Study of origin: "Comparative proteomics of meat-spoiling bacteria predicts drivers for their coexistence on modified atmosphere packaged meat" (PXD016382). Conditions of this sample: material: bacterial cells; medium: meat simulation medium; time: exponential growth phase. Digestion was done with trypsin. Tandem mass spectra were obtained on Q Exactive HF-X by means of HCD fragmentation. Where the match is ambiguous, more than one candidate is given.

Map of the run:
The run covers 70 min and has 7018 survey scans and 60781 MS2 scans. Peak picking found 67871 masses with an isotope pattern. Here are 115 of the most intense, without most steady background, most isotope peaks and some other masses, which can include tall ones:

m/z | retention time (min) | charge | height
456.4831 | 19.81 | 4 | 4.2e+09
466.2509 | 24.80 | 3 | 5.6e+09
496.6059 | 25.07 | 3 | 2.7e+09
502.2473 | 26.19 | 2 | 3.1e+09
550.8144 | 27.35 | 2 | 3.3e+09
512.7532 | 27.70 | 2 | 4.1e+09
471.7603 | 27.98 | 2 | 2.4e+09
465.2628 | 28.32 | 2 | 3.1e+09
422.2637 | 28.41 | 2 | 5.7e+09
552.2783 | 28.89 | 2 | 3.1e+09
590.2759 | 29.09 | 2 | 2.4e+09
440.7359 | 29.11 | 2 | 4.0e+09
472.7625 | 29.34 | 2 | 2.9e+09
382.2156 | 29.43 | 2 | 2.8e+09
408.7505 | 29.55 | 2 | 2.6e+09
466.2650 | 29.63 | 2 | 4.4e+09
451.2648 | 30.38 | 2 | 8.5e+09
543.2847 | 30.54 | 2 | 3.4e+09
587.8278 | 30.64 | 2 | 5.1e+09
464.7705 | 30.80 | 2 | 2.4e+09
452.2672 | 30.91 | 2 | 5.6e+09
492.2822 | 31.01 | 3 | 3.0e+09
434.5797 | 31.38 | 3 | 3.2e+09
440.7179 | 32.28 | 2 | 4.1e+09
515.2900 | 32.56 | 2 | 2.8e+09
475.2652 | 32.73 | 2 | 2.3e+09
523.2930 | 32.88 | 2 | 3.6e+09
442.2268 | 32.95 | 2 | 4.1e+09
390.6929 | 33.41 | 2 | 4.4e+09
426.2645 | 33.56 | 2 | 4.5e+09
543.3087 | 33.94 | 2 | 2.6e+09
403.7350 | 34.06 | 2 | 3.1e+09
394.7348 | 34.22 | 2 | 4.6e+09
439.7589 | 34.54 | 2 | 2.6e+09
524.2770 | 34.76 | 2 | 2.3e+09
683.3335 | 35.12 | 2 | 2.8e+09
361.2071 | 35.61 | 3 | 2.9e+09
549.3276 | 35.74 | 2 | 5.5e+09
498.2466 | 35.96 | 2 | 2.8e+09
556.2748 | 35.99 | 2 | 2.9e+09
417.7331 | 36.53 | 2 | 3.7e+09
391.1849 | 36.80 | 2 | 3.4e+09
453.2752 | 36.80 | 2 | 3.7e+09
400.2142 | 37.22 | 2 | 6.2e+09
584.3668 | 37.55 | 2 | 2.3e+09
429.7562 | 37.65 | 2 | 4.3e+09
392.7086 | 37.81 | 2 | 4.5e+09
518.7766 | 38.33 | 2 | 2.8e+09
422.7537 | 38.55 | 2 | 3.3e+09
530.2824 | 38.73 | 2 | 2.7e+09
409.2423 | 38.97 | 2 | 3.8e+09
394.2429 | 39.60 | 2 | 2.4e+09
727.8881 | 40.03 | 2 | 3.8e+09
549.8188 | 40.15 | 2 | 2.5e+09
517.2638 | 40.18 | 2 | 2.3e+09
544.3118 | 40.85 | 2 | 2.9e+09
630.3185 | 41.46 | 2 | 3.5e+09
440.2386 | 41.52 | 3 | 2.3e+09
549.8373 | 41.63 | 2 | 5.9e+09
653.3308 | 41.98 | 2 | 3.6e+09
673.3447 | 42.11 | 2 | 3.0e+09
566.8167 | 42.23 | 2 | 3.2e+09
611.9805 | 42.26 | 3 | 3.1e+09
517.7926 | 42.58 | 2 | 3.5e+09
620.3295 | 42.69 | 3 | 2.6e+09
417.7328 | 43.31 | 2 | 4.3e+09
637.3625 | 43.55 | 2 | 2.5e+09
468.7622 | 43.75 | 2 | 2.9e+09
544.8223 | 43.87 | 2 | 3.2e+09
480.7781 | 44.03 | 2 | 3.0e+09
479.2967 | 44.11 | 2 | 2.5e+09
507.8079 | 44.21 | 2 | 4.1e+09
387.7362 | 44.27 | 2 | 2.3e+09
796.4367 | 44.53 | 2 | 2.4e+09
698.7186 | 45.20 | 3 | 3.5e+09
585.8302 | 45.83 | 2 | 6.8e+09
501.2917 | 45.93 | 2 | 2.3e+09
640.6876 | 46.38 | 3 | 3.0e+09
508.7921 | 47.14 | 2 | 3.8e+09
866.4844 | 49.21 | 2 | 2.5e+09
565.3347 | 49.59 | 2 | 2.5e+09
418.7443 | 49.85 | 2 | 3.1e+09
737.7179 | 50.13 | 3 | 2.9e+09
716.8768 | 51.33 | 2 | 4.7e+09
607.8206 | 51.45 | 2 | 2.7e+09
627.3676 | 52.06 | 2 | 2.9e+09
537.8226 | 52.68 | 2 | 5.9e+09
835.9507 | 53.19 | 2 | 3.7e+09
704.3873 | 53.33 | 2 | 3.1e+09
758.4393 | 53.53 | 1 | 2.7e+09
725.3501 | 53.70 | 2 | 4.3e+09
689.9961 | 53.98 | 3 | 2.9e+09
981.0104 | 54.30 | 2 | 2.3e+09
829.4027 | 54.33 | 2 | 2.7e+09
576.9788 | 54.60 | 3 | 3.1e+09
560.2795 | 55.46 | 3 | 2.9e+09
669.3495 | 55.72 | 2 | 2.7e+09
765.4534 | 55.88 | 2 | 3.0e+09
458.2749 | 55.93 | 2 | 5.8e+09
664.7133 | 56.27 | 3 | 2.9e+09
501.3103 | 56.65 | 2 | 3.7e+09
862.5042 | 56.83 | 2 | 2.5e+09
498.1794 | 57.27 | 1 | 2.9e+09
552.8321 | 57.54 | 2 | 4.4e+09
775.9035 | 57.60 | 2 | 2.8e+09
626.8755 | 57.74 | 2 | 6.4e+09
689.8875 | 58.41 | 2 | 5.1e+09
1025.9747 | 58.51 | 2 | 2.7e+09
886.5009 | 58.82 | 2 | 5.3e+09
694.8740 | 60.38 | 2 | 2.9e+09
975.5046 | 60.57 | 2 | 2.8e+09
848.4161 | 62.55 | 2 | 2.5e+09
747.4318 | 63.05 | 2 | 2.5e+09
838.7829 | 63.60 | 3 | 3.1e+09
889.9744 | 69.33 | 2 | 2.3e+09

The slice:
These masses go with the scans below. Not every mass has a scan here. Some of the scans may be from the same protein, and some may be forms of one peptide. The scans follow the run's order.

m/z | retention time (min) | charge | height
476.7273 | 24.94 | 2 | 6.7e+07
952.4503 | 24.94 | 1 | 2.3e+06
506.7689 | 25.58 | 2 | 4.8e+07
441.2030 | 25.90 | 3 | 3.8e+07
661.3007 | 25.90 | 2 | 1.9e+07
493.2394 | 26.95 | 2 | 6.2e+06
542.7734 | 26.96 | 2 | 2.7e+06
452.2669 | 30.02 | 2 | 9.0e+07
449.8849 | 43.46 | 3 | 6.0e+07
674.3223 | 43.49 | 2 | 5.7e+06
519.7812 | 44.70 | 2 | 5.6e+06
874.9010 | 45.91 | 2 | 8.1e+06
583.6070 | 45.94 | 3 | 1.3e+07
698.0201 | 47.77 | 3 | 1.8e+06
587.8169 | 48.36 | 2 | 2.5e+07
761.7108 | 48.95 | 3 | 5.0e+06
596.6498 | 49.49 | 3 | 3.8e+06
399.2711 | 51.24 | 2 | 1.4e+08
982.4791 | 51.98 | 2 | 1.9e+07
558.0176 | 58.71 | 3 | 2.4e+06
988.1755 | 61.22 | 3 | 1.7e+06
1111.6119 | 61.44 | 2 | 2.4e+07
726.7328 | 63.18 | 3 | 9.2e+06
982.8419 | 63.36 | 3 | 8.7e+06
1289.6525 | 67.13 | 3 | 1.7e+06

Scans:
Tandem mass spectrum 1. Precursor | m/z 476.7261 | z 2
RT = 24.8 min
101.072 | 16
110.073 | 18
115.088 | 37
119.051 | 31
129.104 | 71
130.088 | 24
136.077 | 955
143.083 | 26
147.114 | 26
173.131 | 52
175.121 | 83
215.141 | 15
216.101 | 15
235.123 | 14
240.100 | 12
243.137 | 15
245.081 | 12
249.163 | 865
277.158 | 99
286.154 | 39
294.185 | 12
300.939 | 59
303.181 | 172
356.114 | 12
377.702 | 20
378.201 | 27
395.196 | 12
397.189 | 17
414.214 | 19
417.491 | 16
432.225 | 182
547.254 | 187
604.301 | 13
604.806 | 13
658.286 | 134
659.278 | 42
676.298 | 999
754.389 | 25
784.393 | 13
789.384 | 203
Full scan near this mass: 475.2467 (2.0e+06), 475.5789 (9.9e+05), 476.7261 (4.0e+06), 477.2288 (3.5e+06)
Ions assigned:
175.121  y1
303.181  y2
432.225  y3
547.254  y4
676.298  y5
789.384  y6
395.196  y6^2
277.158  b2
286.154  y2-NH3
414.214  y3-H2O
658.286  y5-H2O
659.278  y5-NH3
249.163  a2
215.141  int IE-CO
243.137  int IE
245.081  int ED
101.072  immonium Q
136.077  immonium Y
First choice: YIEDEQR (0.90)
Protein: DUF177 domain-containing protein (KII88_01650, A0AB35FXV4)

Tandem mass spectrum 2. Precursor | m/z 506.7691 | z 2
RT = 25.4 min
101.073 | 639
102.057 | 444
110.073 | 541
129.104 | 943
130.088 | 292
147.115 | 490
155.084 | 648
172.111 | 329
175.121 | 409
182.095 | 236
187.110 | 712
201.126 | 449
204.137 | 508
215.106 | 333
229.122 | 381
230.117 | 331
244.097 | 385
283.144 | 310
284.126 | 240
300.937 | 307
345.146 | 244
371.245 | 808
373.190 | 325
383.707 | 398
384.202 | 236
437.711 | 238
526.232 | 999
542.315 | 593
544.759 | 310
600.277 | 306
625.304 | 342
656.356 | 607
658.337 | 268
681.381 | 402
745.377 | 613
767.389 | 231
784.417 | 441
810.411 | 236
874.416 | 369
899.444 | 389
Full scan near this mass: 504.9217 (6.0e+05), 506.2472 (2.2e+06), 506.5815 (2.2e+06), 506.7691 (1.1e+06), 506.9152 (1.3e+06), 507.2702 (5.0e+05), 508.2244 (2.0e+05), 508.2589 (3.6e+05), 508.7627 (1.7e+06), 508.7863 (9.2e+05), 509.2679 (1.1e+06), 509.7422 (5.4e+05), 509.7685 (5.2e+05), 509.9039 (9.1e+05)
Ions assigned:
175.121  y1
371.245  y3
542.315  y5
656.356  y6
784.417  y7
899.444  y8
229.122  b2
767.389  y7-NH3
384.202  y7-NH3^2
201.126  a2
101.073  immonium Q
First choice: LDQNGNPVR (0.99)
Protein: Ribose-5-phosphate isomerase A (rpiA, A0ABS7V1B4)

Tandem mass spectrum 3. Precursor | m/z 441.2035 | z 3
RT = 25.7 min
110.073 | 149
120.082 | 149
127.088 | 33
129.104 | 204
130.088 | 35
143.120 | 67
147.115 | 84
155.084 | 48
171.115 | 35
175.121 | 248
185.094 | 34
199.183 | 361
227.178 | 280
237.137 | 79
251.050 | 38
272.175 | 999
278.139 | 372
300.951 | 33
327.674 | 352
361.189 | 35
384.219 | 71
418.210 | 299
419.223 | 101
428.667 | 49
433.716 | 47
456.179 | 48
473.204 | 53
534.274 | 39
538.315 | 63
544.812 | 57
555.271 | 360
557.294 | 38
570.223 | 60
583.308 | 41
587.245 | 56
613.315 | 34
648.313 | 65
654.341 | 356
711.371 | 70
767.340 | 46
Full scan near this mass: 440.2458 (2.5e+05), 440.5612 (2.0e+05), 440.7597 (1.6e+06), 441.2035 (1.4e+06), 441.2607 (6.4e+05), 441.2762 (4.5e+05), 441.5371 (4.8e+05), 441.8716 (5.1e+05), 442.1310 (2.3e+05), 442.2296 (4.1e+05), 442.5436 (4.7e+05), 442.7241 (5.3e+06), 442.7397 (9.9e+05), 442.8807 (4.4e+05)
Ions assigned:
175.121  y1
272.175  y2
534.274  y4
648.313  y5
473.204  b4
587.245  b5
456.179  b4-NH3
570.223  b5-NH3
120.082  immonium F
First choice: KDDNNSNFDPR (0.99)
Protein: DUF177 domain-containing protein (KII88_01650, A0AB35FXV4)

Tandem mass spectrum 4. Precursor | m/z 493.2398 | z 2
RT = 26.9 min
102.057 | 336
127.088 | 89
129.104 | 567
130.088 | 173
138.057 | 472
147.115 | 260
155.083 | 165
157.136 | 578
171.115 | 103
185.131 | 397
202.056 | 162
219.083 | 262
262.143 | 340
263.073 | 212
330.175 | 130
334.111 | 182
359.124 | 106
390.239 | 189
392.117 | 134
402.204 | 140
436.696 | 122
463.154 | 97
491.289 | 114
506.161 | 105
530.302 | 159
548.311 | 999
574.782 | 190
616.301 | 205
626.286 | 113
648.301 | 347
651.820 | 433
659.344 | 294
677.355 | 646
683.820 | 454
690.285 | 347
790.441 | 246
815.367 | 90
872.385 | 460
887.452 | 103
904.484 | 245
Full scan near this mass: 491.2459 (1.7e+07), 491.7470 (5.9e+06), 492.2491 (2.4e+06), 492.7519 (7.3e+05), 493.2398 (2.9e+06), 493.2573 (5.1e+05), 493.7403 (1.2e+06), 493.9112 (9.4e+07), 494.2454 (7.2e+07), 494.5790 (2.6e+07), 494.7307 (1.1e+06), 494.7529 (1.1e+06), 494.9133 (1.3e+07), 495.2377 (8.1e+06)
Ions assigned:
147.115  y1
815.367  y7
872.385  y8
436.696  y8^2
171.115  b2
129.104  y1-H2O
130.088  y1-NH3
102.057  immonium E
First choice: IGEDDHTAK (0.60)
Protein: Ribose-5-phosphate isomerase A (rpiA, A0ABS7V1B4), if the peptide is right

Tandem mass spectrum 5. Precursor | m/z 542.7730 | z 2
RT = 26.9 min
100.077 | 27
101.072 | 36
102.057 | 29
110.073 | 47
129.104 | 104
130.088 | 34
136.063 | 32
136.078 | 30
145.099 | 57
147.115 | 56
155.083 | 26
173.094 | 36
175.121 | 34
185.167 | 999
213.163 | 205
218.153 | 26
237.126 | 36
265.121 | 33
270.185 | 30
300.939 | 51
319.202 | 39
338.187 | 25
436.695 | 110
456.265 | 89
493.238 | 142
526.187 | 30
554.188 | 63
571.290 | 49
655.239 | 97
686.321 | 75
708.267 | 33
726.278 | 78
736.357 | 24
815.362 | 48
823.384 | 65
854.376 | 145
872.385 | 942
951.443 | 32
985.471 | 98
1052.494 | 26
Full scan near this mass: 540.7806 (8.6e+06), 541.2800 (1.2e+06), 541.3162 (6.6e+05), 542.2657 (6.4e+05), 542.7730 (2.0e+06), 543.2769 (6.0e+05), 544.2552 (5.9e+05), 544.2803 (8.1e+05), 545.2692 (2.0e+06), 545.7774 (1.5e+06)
Ions assigned:
147.115  y1
218.153  y2
319.202  y3
456.265  y4
571.290  y5
686.321  y6
815.362  y7
872.385  y8
436.695  y8^2
985.471  y9
493.238  y9^2
213.163  b2
270.185  b3
129.104  y1-H2O
130.088  y1-NH3
854.376  y8-H2O
185.167  a2
145.099  int TA-CO
155.083  int TA-H2O
173.094  int TA
102.057  immonium E
110.073  immonium H
First choice: VIGEDDHTAK (0.99)
Protein: Ribose-5-phosphate isomerase A (rpiA, A0ABS7V1B4)

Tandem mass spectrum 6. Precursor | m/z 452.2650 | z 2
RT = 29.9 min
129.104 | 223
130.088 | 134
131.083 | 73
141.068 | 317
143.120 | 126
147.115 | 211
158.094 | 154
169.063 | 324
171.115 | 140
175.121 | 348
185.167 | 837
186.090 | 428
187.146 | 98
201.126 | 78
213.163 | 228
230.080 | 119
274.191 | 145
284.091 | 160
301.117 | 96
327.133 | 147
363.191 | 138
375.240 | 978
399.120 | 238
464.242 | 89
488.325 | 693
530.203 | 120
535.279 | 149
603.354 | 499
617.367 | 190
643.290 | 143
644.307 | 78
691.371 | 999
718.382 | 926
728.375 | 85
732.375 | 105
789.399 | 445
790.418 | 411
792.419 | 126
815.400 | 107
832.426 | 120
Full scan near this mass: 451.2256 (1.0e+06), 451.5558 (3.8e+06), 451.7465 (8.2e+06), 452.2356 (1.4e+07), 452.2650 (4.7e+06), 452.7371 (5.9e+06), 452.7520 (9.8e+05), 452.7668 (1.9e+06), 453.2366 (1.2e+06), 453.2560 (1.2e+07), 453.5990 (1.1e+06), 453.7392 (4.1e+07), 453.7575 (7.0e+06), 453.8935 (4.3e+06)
Ions assigned:
147.115  y1
363.191  y3
464.242  y4
535.279  y5
691.371  y7
213.163  b2
129.104  y1-H2O
130.088  y1-NH3
185.167  a2
First choice: IVGVATSEK (0.99)
Protein: Ribose-5-phosphate isomerase A (rpiA, A0ABS7V1B4)
Probable second peptide in the scan: ANDDITVR, 2+, precursor 452.24. Ions: y1 175.121, b2 186.090, y2 274.191, b3 301.117, y3 375.240, y4 488.325, y5 603.354, y6 718.382, y7 832.426

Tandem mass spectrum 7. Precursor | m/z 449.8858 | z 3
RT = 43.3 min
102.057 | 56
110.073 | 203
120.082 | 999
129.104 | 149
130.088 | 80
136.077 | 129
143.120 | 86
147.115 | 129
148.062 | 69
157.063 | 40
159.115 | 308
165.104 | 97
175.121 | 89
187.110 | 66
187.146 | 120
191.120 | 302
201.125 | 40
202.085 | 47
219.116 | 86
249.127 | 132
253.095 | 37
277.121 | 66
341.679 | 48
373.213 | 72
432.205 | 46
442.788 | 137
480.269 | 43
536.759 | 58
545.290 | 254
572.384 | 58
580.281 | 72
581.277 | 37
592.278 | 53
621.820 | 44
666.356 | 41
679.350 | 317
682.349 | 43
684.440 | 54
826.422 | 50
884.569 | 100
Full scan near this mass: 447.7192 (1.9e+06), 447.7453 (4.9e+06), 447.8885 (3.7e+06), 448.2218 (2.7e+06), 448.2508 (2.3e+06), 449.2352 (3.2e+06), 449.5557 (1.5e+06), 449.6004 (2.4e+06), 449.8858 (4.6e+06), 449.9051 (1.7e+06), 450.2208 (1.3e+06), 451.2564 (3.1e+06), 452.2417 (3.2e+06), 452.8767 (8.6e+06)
Ions assigned:
175.121  y1
545.290  y4
682.349  y5
341.679  y5^2
536.759  y9^2
592.278  y10-NH3^2
110.073  immonium H
120.082  immonium F
First choice: FQADGFHPSWR (0.90)
Protein: Ribose-5-phosphate isomerase A (rpiA, A0ABS7V1B4)

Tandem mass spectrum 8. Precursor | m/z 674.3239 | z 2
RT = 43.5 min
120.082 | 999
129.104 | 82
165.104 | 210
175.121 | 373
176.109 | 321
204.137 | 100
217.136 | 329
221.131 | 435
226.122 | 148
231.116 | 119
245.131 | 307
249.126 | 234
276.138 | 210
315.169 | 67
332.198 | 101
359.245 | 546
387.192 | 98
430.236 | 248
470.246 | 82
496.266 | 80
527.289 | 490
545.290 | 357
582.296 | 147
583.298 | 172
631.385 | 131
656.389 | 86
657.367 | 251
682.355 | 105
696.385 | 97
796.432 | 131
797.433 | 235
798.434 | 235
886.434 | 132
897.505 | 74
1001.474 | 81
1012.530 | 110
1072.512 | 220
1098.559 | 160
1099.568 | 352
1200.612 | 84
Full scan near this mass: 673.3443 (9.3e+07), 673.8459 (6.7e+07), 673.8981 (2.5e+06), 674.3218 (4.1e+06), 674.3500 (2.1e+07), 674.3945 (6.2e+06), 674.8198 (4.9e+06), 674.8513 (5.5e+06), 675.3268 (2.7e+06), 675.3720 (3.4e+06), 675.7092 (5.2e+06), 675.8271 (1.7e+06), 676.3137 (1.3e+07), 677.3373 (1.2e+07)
Same neutral mass as scan 7, in a different charge state and at about the same time. Shared peaks include scan 7's y1, y4 and y5.
Ions assigned:
175.121  y1
545.290  y4
682.355  y5
1001.474  y8
1072.512  y9
276.138  b2
120.082  immonium F
First choice: FQADGFHPSWR (0.99)
Protein: Ribose-5-phosphate isomerase A (rpiA, A0ABS7V1B4)

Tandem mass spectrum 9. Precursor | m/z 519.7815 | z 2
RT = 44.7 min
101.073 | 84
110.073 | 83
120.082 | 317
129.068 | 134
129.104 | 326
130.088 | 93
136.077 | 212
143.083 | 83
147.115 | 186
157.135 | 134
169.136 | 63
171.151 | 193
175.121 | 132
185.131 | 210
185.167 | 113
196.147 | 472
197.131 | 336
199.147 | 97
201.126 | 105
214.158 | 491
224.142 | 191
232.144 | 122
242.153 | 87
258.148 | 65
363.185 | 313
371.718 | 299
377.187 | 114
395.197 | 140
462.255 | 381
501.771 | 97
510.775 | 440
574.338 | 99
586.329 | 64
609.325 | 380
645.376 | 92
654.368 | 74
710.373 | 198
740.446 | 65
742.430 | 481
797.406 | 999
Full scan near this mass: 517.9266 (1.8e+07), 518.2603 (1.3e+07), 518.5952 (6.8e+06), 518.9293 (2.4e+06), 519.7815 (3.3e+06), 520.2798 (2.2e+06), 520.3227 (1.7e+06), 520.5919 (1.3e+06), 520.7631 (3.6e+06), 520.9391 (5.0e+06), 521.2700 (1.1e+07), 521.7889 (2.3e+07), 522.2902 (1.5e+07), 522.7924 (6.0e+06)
Ions assigned:
175.121  y1
232.144  y2
363.185  y3
462.255  y4
609.325  y5
710.373  y6
797.406  y7
242.153  b2
224.142  b2-H2O
101.073  a1
214.158  a2
510.775  p-H2O^2
201.126  int IS
120.082  immonium F
First choice: QISTFVMGR (0.99)
Protein: Dihydrofolate reductase (KII88_09330, A0AB35G230)

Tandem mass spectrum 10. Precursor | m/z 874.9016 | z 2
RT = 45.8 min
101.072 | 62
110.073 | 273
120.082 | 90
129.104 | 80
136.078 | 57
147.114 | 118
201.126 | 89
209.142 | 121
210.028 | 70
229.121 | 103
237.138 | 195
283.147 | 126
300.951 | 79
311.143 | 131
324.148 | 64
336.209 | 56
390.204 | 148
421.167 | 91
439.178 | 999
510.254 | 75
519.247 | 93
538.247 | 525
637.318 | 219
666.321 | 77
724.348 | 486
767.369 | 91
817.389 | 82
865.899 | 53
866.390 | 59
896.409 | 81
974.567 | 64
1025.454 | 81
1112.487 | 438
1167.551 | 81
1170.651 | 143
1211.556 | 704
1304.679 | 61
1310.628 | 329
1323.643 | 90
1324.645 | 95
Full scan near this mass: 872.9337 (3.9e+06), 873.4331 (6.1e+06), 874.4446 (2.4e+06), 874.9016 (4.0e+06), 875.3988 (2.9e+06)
Ions assigned:
147.114  y1
390.204  y3
519.247  y4
666.321  y5
767.369  y6
896.409  y7
1025.454  y8
1112.487  y9
1211.556  y10
1310.628  y11
817.389  y13^2
439.178  b3
538.247  b4
637.318  b5
724.348  b6
129.104  y1-H2O
421.167  b3-H2O
510.254  a4
865.899  p-H2O^2
866.390  p-NH3^2
209.142  int HV-CO
237.138  int HV
324.148  int WH
336.209  int HVV
110.073  immonium H
120.082  immonium F
First choice: DWHVVSEETFENEK (0.99)
Protein: DUF177 domain-containing protein (KII88_01650, A0AB35FXV4)

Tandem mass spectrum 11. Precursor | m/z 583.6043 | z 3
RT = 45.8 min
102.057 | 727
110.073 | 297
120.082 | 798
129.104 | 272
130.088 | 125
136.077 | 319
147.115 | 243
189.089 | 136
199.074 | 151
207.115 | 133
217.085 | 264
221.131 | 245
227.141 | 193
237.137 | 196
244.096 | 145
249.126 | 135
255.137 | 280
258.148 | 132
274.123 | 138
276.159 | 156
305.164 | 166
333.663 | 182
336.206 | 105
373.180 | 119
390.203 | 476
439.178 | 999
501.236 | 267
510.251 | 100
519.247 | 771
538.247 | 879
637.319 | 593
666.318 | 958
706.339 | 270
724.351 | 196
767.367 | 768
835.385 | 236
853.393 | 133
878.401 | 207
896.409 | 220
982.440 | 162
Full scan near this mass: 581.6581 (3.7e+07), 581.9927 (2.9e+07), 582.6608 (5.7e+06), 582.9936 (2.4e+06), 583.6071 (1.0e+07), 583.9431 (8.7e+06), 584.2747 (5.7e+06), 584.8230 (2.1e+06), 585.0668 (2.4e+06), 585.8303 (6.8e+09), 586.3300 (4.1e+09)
The same neutral mass as scan 10, at another charge and at about the same time. Shared peaks include scan 10's b5, b6, y1, y3, y4, y5, y6 and y7.
Ions assigned:
147.115  y1
276.159  y2
390.203  y3
519.247  y4
666.318  y5
333.663  y5^2
767.367  y6
896.409  y7
439.178  b3
538.247  b4
637.319  b5
724.351  b6
853.393  b7
982.440  b8
129.104  y1-H2O
130.088  y1-NH3
258.148  y2-H2O
373.180  y3-NH3
501.236  y4-H2O
878.401  y7-H2O
706.339  b6-H2O
835.385  b7-H2O
274.123  a2
510.251  a4
189.089  int SE-CO
199.074  int SE-H2O
217.085  int SE
221.131  int TF-CO
237.137  int HV
244.096  int EN
249.126  int TF
336.206  int HVV
102.057  immonium E
110.073  immonium H
120.082  immonium F
First choice: DWHVVSEETFENEK (0.99)
Protein: DUF177 domain-containing protein (KII88_01650, A0AB35FXV4)

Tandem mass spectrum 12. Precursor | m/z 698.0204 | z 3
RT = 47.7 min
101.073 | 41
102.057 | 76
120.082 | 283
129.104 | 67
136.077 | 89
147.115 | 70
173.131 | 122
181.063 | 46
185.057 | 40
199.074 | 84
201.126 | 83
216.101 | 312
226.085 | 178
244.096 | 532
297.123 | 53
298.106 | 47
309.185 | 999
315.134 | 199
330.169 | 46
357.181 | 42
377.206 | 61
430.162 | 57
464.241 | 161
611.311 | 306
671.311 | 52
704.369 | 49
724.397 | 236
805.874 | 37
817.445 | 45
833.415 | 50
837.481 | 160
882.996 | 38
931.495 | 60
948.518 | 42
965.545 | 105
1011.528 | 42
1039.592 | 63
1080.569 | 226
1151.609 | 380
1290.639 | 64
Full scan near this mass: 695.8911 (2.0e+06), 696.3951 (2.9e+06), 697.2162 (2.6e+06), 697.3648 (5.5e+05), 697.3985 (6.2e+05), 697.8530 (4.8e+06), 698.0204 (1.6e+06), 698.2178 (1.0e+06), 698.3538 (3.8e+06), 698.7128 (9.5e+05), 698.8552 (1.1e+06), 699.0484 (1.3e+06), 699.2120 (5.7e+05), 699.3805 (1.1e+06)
Ions assigned:
147.115  y1
704.369  y6
817.445  y7
931.495  y8
833.415  y14^2
129.104  y1-H2O
226.085  b2-NH3
297.123  b3-NH3
101.073  a1
102.057  immonium E
120.082  immonium F
First choice: QNALTFDEELNLEDNAKK (0.90)
Protein: DUF177 domain-containing protein (KII88_01650, A0AB35FXV4)
Probable second peptide in the scan: NEADQLIFSTEK, 2+, precursor 697.85. Ions: b2 244.096, b3 315.134, y3 377.206, b4 430.162, y4 464.241, y5 611.311, b6 671.311, y6 724.397, y7 837.481, y8 965.545, y9 1080.569, y10 1151.609

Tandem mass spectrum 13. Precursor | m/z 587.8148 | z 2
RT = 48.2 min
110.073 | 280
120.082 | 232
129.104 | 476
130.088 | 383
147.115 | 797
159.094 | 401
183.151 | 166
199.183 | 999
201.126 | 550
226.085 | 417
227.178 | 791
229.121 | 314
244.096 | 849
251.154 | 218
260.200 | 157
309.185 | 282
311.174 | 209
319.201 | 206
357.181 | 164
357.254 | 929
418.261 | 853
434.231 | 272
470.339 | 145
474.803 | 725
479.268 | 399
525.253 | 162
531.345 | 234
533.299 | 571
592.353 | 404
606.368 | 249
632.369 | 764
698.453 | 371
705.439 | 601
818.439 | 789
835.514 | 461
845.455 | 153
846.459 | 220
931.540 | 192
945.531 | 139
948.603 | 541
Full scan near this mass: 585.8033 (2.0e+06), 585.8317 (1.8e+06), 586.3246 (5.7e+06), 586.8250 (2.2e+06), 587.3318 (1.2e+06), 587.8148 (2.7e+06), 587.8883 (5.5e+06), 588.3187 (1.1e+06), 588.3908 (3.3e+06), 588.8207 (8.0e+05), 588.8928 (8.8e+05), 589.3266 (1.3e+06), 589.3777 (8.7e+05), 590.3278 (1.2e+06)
Ions assigned:
147.115  y1
319.201  y3
434.231  y4
533.299  y5
632.369  y6
931.540  y8
244.096  b2
357.181  b3
129.104  y1-H2O
130.088  y1-NH3
226.085  b2-H2O
525.253  b4-H2O
159.094  immonium W
First choice: ENIWVVDATK (0.99)
Protein: Ribose-5-phosphate isomerase A (rpiA, A0ABS7V1B4)
Probable second peptide in the scan: IILHEVIPIK, 2+, precursor 587.89. Ions: b2 227.178, y2 260.200, y3 357.254, y4 470.339, b5 606.368, y6 698.453, b6 705.439, y7 835.514, y8 948.603

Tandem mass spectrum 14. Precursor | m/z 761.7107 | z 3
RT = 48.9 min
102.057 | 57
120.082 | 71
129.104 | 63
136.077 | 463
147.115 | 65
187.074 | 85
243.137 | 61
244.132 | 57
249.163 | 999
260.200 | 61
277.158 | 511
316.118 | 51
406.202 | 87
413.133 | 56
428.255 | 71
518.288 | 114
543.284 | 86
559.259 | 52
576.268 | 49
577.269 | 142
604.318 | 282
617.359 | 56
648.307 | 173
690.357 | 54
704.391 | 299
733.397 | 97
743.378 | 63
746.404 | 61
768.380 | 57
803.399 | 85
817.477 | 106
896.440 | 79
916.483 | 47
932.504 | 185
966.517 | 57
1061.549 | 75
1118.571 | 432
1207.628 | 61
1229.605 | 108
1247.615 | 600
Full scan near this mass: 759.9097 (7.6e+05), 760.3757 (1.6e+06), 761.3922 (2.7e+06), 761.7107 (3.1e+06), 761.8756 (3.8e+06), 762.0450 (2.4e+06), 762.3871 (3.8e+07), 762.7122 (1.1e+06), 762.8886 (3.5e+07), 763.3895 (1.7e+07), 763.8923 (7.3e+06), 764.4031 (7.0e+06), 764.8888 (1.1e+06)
Ions assigned:
147.115  y1
576.268  y5
803.399  y7
916.483  y8
746.404  b6
129.104  y1-H2O
102.057  immonium E
120.082  immonium F
136.077  immonium Y
First choice: YRQNALTFDEELNLEDNAK (0.90)
Protein: DUF177 domain-containing protein (KII88_01650, A0AB35FXV4)
Probable second peptide in the scan: YLEGEDISVEELK, 2+, precursor 762.39. Ions: y2 260.200, b2 277.158, b3 406.202, y4 518.288, y5 617.359, y6 704.391, y7 817.477, y8 932.504, y9 1061.549, y10 1118.571, y11 1247.615

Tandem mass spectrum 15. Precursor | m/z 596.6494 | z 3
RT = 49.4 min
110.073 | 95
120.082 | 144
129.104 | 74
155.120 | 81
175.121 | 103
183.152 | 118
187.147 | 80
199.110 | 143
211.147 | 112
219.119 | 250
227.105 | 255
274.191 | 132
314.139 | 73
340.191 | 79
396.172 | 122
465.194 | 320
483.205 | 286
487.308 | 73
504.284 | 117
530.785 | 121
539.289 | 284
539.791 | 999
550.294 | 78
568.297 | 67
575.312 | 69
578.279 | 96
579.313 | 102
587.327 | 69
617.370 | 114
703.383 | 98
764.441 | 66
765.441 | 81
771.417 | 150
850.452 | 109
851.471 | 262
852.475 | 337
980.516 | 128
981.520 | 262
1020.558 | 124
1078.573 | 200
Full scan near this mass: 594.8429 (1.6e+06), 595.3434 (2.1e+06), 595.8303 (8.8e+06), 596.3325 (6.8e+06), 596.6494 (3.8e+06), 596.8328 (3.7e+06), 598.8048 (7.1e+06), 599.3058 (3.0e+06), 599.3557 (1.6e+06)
Ions assigned:
175.121  y1
487.308  y4
703.383  y6
850.452  y7
1020.558  y9
579.313  y10^2
771.417  y14^2
219.119  a2
110.073  immonium H
120.082  immonium F
First choice: M(ox)VGVVEHGLFTDVVNR (0.90)
Protein: Ribose-5-phosphate isomerase A (rpiA, A0ABS7V1B4)
Probable second peptide in the scan: IPESFITEVR, 2+, precursor 595.83. Ions: b2 211.147, y2 274.191, b3 340.191, y4 504.284, y5 617.370, y6 764.441, y7 851.471, y8 980.516

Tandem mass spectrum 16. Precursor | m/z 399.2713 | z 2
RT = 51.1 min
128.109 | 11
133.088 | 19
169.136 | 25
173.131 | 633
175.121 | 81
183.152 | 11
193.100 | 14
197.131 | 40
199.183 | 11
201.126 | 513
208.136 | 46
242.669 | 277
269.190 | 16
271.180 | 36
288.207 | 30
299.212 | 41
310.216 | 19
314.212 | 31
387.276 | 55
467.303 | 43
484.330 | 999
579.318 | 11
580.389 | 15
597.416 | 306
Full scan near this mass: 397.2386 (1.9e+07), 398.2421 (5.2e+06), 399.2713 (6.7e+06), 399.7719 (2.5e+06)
Ions assigned:
175.121  y1
288.207  y2
387.276  y3
484.330  y4
242.669  y4^2
597.416  y5
299.212  y5^2
201.126  b2
314.212  b3
271.180  y2-NH3
467.303  y4-NH3
580.389  y5-NH3
173.131  a2
169.136  int PV-CO
197.131  int PV
310.216  int LPV
First choice: SLLPVIR (0.99)
Protein: DUF177 domain-containing protein (KII88_01650, A0AB35FXV4)

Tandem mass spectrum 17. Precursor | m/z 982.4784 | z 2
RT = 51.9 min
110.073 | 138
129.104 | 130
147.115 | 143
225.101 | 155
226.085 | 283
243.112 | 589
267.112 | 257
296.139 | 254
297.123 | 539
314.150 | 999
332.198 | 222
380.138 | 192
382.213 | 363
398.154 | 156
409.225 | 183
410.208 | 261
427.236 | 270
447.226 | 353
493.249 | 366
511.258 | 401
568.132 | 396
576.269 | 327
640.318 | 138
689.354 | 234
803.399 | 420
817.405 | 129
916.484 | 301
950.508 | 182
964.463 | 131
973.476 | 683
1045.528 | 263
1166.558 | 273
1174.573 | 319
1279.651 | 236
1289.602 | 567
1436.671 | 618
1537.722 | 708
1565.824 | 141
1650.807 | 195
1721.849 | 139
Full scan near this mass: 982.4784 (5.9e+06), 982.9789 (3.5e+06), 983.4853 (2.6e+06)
Relative to scan 12, this peptide measures about 128.10 Da lighter. The peaks in common include that scan's y1. Moved by the same mass: that scan's y6 to 576.269 (y5 here), y7 to 689.354 (y6 here), y8 to 803.399 (y7 here).
Ions assigned:
147.115  y1
332.198  y3
447.226  y4
576.269  y5
689.354  y6
803.399  y7
916.484  y8
1045.528  y9
1174.573  y10
1289.602  y11
1436.671  y12
1537.722  y13
1650.807  y14
1721.849  y15
243.112  b2
314.150  b3
427.236  b4
129.104  y1-H2O
225.101  b2-H2O
226.085  b2-NH3
296.139  b3-H2O
297.123  b3-NH3
409.225  b4-H2O
410.208  b4-NH3
511.258  b5-NH3
973.476  p-H2O^2
First choice: QNALTFDEELNLEDNAK (0.99)
Protein: DUF177 domain-containing protein (KII88_01650, A0AB35FXV4)

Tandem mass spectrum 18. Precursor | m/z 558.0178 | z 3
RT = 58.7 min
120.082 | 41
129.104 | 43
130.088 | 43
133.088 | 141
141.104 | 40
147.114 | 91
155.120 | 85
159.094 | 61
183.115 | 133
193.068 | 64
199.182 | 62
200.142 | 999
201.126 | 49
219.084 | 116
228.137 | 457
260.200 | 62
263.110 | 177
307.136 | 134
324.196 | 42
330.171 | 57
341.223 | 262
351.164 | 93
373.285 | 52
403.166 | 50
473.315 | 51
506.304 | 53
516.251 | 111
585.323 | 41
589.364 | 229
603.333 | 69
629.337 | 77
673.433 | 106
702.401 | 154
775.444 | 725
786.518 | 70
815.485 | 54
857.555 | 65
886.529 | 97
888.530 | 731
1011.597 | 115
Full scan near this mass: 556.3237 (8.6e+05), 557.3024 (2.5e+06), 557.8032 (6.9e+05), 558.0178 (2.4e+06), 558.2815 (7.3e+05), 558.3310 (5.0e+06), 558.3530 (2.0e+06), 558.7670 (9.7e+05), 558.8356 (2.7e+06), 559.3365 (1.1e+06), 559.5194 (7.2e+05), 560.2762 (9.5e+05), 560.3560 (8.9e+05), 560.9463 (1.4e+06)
Ions assigned:
147.114  y1
473.315  y4
673.433  y6
786.518  y7
857.555  y8
603.333  b5
702.401  b6
815.485  b7
886.529  b8
129.104  y1-H2O
130.088  y1-NH3
585.323  b5-H2O
120.082  immonium F
First choice: RFPTTVLALSLVQVK (0.90)
Protein: DUF177 domain-containing protein (KII88_01650, A0AB35FXV4)

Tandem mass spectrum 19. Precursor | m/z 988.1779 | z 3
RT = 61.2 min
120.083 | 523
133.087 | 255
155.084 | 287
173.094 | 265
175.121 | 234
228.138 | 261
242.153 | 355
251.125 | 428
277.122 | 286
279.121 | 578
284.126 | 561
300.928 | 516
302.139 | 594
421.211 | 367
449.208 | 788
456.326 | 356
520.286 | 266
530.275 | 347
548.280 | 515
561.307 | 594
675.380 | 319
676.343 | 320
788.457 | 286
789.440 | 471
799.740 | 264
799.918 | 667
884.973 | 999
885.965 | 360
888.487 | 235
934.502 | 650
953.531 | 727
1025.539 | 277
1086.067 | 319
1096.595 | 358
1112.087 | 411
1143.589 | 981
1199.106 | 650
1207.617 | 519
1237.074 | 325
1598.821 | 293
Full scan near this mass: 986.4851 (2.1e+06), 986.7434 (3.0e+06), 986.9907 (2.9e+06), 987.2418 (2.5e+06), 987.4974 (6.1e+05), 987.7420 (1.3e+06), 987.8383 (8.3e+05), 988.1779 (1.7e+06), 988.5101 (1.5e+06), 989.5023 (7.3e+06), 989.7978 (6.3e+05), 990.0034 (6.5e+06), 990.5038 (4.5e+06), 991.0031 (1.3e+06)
Ions assigned:
175.121  y1
561.307  y5
888.487  y8
1025.539  y9
1096.595  y10
1598.821  y16
799.918  y16^2
884.973  y18^2
934.502  y19^2
1086.067  y22^2
1207.617  y24^2
173.094  b2
302.139  b3
449.208  b4
548.280  b5
676.343  b6
1143.589  b23^2
1199.106  y24-NH3^2
155.084  b2-H2O
284.126  b3-H2O
530.275  b5-H2O
421.211  a4
520.286  a5
228.138  int VQ
277.122  int EF
120.083  immonium F
First choice: ATEFVQN(deam)GM(ox)VVGIGSGSTIAHVIDSLGER as its M+1 isotope (0.90)
Protein: Ribose-5-phosphate isomerase A (rpiA, A0ABS7V1B4)

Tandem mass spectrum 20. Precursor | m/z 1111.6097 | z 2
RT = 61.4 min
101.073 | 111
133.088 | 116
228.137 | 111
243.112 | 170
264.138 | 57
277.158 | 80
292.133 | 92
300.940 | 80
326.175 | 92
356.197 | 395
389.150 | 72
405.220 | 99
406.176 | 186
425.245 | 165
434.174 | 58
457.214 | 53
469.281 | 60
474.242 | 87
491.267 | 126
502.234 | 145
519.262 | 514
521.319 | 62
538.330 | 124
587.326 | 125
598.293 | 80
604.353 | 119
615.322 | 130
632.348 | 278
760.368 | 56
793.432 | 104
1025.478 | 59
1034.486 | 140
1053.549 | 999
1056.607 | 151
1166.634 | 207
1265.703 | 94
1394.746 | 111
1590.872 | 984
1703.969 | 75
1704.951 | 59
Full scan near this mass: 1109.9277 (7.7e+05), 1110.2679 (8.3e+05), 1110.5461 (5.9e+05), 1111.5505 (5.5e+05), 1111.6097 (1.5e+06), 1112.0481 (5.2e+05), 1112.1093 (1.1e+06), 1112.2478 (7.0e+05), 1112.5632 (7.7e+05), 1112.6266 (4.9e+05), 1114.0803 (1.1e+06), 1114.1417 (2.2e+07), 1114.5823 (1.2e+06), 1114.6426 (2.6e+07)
Ions assigned:
793.432  y7
1053.549  y9
1166.634  y10
1265.703  y11
1394.746  y12
1590.872  y14
1703.969  y15
228.137  b2
356.197  b3
519.262  b4
632.348  b5
277.158  y2-NH3
502.234  b4-NH3
615.322  b5-NH3
491.267  a4
604.353  a5
243.112  int NQ
264.138  int QY-CO
292.133  int QY
326.175  int PVE
405.220  int QYL
406.176  int NQY
425.245  int PVEV
538.330  int PVEVI
101.073  immonium Q
First choice: LNQYLPVEVIPYGSNQLFK (0.98)
Protein: Ribose-5-phosphate isomerase A (rpiA, A0ABS7V1B4)

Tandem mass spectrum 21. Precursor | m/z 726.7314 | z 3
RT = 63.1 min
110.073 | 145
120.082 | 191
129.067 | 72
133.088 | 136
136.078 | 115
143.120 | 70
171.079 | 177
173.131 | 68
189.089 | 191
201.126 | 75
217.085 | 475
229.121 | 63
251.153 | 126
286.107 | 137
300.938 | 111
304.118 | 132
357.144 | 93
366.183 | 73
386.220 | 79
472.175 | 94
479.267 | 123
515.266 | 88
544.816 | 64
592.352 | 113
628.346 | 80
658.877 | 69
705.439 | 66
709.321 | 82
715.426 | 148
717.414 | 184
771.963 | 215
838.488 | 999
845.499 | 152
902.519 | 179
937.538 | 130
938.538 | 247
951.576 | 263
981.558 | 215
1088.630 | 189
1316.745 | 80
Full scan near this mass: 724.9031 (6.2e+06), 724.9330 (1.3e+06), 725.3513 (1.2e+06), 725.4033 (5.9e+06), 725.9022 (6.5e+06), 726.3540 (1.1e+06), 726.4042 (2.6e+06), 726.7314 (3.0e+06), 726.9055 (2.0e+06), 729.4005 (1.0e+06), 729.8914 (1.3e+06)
Ions assigned:
386.220  y3
515.266  y4
628.346  y5
838.488  y7
951.576  y8
1088.630  y9
544.816  y9^2
1316.745  y11
658.877  y11^2
715.426  y12^2
771.963  y13^2
845.499  y14^2
902.519  y15^2
981.558  y17^2
217.085  b2
304.118  b3
592.352  y10-H2O^2
286.107  b3-H2O
357.144  b4-H2O
472.175  b5-NH3
189.089  a2
201.126  int ID-CO
229.121  int ID
251.153  int LH
366.183  int DLH
479.267  int IDLH
110.073  immonium H
120.082  immonium F
First choice: TDSANFLIDLHLPIIENPR (0.99)
Protein: Ribose-5-phosphate isomerase A (rpiA, A0ABS7V1B4)

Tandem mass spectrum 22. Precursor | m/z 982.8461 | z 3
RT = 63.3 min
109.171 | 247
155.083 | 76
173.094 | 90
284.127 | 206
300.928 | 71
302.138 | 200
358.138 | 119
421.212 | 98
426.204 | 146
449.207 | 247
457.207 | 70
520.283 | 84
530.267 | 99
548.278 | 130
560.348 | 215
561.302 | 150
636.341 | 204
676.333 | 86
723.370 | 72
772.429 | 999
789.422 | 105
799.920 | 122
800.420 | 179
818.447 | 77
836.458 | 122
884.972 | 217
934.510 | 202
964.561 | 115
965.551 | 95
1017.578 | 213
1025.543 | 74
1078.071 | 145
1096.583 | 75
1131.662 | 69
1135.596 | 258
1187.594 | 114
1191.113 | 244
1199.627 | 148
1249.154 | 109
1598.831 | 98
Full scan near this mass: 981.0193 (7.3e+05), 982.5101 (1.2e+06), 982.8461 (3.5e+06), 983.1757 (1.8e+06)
Ions assigned:
561.302  y5
789.422  y7
1025.543  y9
1096.583  y10
1598.831  y16
799.920  y16^2
884.972  y18^2
934.510  y19^2
1078.071  y22^2
1199.627  y24^2
1249.154  y25^2
173.094  b2
302.138  b3
449.207  b4
548.278  b5
676.333  b6
1135.596  b23^2
1191.113  y24-NH3^2
155.083  b2-H2O
284.127  b3-H2O
530.267  b5-H2O
421.212  a4
520.283  a5
800.420  y16^2 13C
First choice: ATEFVQN(deam)GMVVGIGSGSTIAHVIDSLGER as its M+1 isotope (0.90)
Protein: Ribose-5-phosphate isomerase A (rpiA, A0ABS7V1B4)

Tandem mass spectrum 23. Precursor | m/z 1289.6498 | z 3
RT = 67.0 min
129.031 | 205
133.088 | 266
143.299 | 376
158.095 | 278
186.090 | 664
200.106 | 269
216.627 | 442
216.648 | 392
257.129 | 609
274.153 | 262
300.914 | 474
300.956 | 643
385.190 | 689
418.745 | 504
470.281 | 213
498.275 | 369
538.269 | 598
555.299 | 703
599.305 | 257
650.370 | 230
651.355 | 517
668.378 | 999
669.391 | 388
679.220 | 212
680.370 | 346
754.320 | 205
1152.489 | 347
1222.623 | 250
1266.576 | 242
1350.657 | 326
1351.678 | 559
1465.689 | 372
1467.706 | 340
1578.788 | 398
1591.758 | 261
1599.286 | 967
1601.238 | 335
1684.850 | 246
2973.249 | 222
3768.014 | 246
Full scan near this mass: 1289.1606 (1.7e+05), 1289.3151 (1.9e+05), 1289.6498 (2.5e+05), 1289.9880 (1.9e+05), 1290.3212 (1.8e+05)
Ions assigned:
680.370  y6
1222.623  y11
1350.657  y13
1465.689  y14
1578.788  y15
1599.286  y29^2
186.090  b2
257.129  b3
385.190  b4
498.275  b5
555.299  b6
668.378  b7
538.269  b6-NH3
650.370  b7-H2O
651.355  b7-NH3
158.095  a2
470.281  a5
200.106  int AQ
First choice: NAAQLGIPMYNVDDVDKIDLTIDGADQIADDFSAIK as its M+2 isotope (0.85)
Protein: Ribose-5-phosphate isomerase A (rpiA, A0ABS7V1B4)

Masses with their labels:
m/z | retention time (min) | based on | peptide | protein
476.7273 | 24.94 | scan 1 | YIEDEQR | DUF177 domain-containing protein (A0AB35FXV4)
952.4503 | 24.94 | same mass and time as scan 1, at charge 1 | YIEDEQR | DUF177 domain-containing protein (A0AB35FXV4)
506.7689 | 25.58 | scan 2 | LDQNGNPVR | rpiA
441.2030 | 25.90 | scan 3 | KDDNNSNFDPR | DUF177 domain-containing protein (A0AB35FXV4)
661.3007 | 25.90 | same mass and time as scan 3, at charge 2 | KDDNNSNFDPR | DUF177 domain-containing protein (A0AB35FXV4)
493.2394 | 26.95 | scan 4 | IGEDDHTAK (uncertain) | rpiA, if the peptide is right
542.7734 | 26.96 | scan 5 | VIGEDDHTAK | rpiA
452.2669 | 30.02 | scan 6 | IVGVATSEK | rpiA
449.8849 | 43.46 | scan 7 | FQADGFHPSWR | rpiA
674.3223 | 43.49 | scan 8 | FQADGFHPSWR | rpiA
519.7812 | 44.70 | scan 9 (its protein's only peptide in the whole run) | QISTFVMGR | Dihydrofolate reductase (A0AB35G230) (rests on one peptide)
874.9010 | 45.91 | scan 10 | DWHVVSEETFENEK | DUF177 domain-containing protein (A0AB35FXV4)
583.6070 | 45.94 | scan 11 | DWHVVSEETFENEK | DUF177 domain-containing protein (A0AB35FXV4)
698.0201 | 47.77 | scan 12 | QNALTFDEELNLEDNAKK | DUF177 domain-containing protein (A0AB35FXV4)
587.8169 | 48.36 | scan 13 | ENIWVVDATK | rpiA
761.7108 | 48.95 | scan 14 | YRQNALTFDEELNLEDNAK | DUF177 domain-containing protein (A0AB35FXV4)
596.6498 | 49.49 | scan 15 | M(ox)VGVVEHGLFTDVVNR | rpiA
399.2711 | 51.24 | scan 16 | SLLPVIR | DUF177 domain-containing protein (A0AB35FXV4)
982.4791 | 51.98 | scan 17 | QNALTFDEELNLEDNAK | DUF177 domain-containing protein (A0AB35FXV4)
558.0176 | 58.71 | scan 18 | RFPTTVLALSLVQVK | DUF177 domain-containing protein (A0AB35FXV4)
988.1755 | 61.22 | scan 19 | ATEFVQN(deam)GM(ox)VVGIGSGSTIAHVIDSLGER as its M+1 isotope | rpiA
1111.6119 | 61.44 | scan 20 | LNQYLPVEVIPYGSNQLFK | rpiA
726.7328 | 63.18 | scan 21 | TDSANFLIDLHLPIIENPR | rpiA
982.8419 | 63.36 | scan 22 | ATEFVQN(deam)GMVVGIGSGSTIAHVIDSLGER as its M+1 isotope | rpiA
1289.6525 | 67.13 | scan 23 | NAAQLGIPMYNVDDVDKIDLTIDGADQIADDFSAIK as its M+2 isotope | rpiA

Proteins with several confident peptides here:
- Scans 1, 3, 10, 11, 12, 14, 16, 17 and 18: 8 peptides of DUF177 domain-containing protein (KII88_01650, A0AB35FXV4). These scans cover residues 11-45, 73-79, 89-95 and 147-171 of its 181 residues.
- Scans 2, 5, 6, 7, 8, 13, 15, 19, 20, 21, 22 and 23: 10 peptides of Ribose-5-phosphate isomerase A (rpiA, A0ABS7V1B4). These scans cover residues 14-42, 50-58, 62-97, 115-124, 129-147, 149-187, 196-211 and 213-222 of its 227 residues. Scan 4 may belong here too.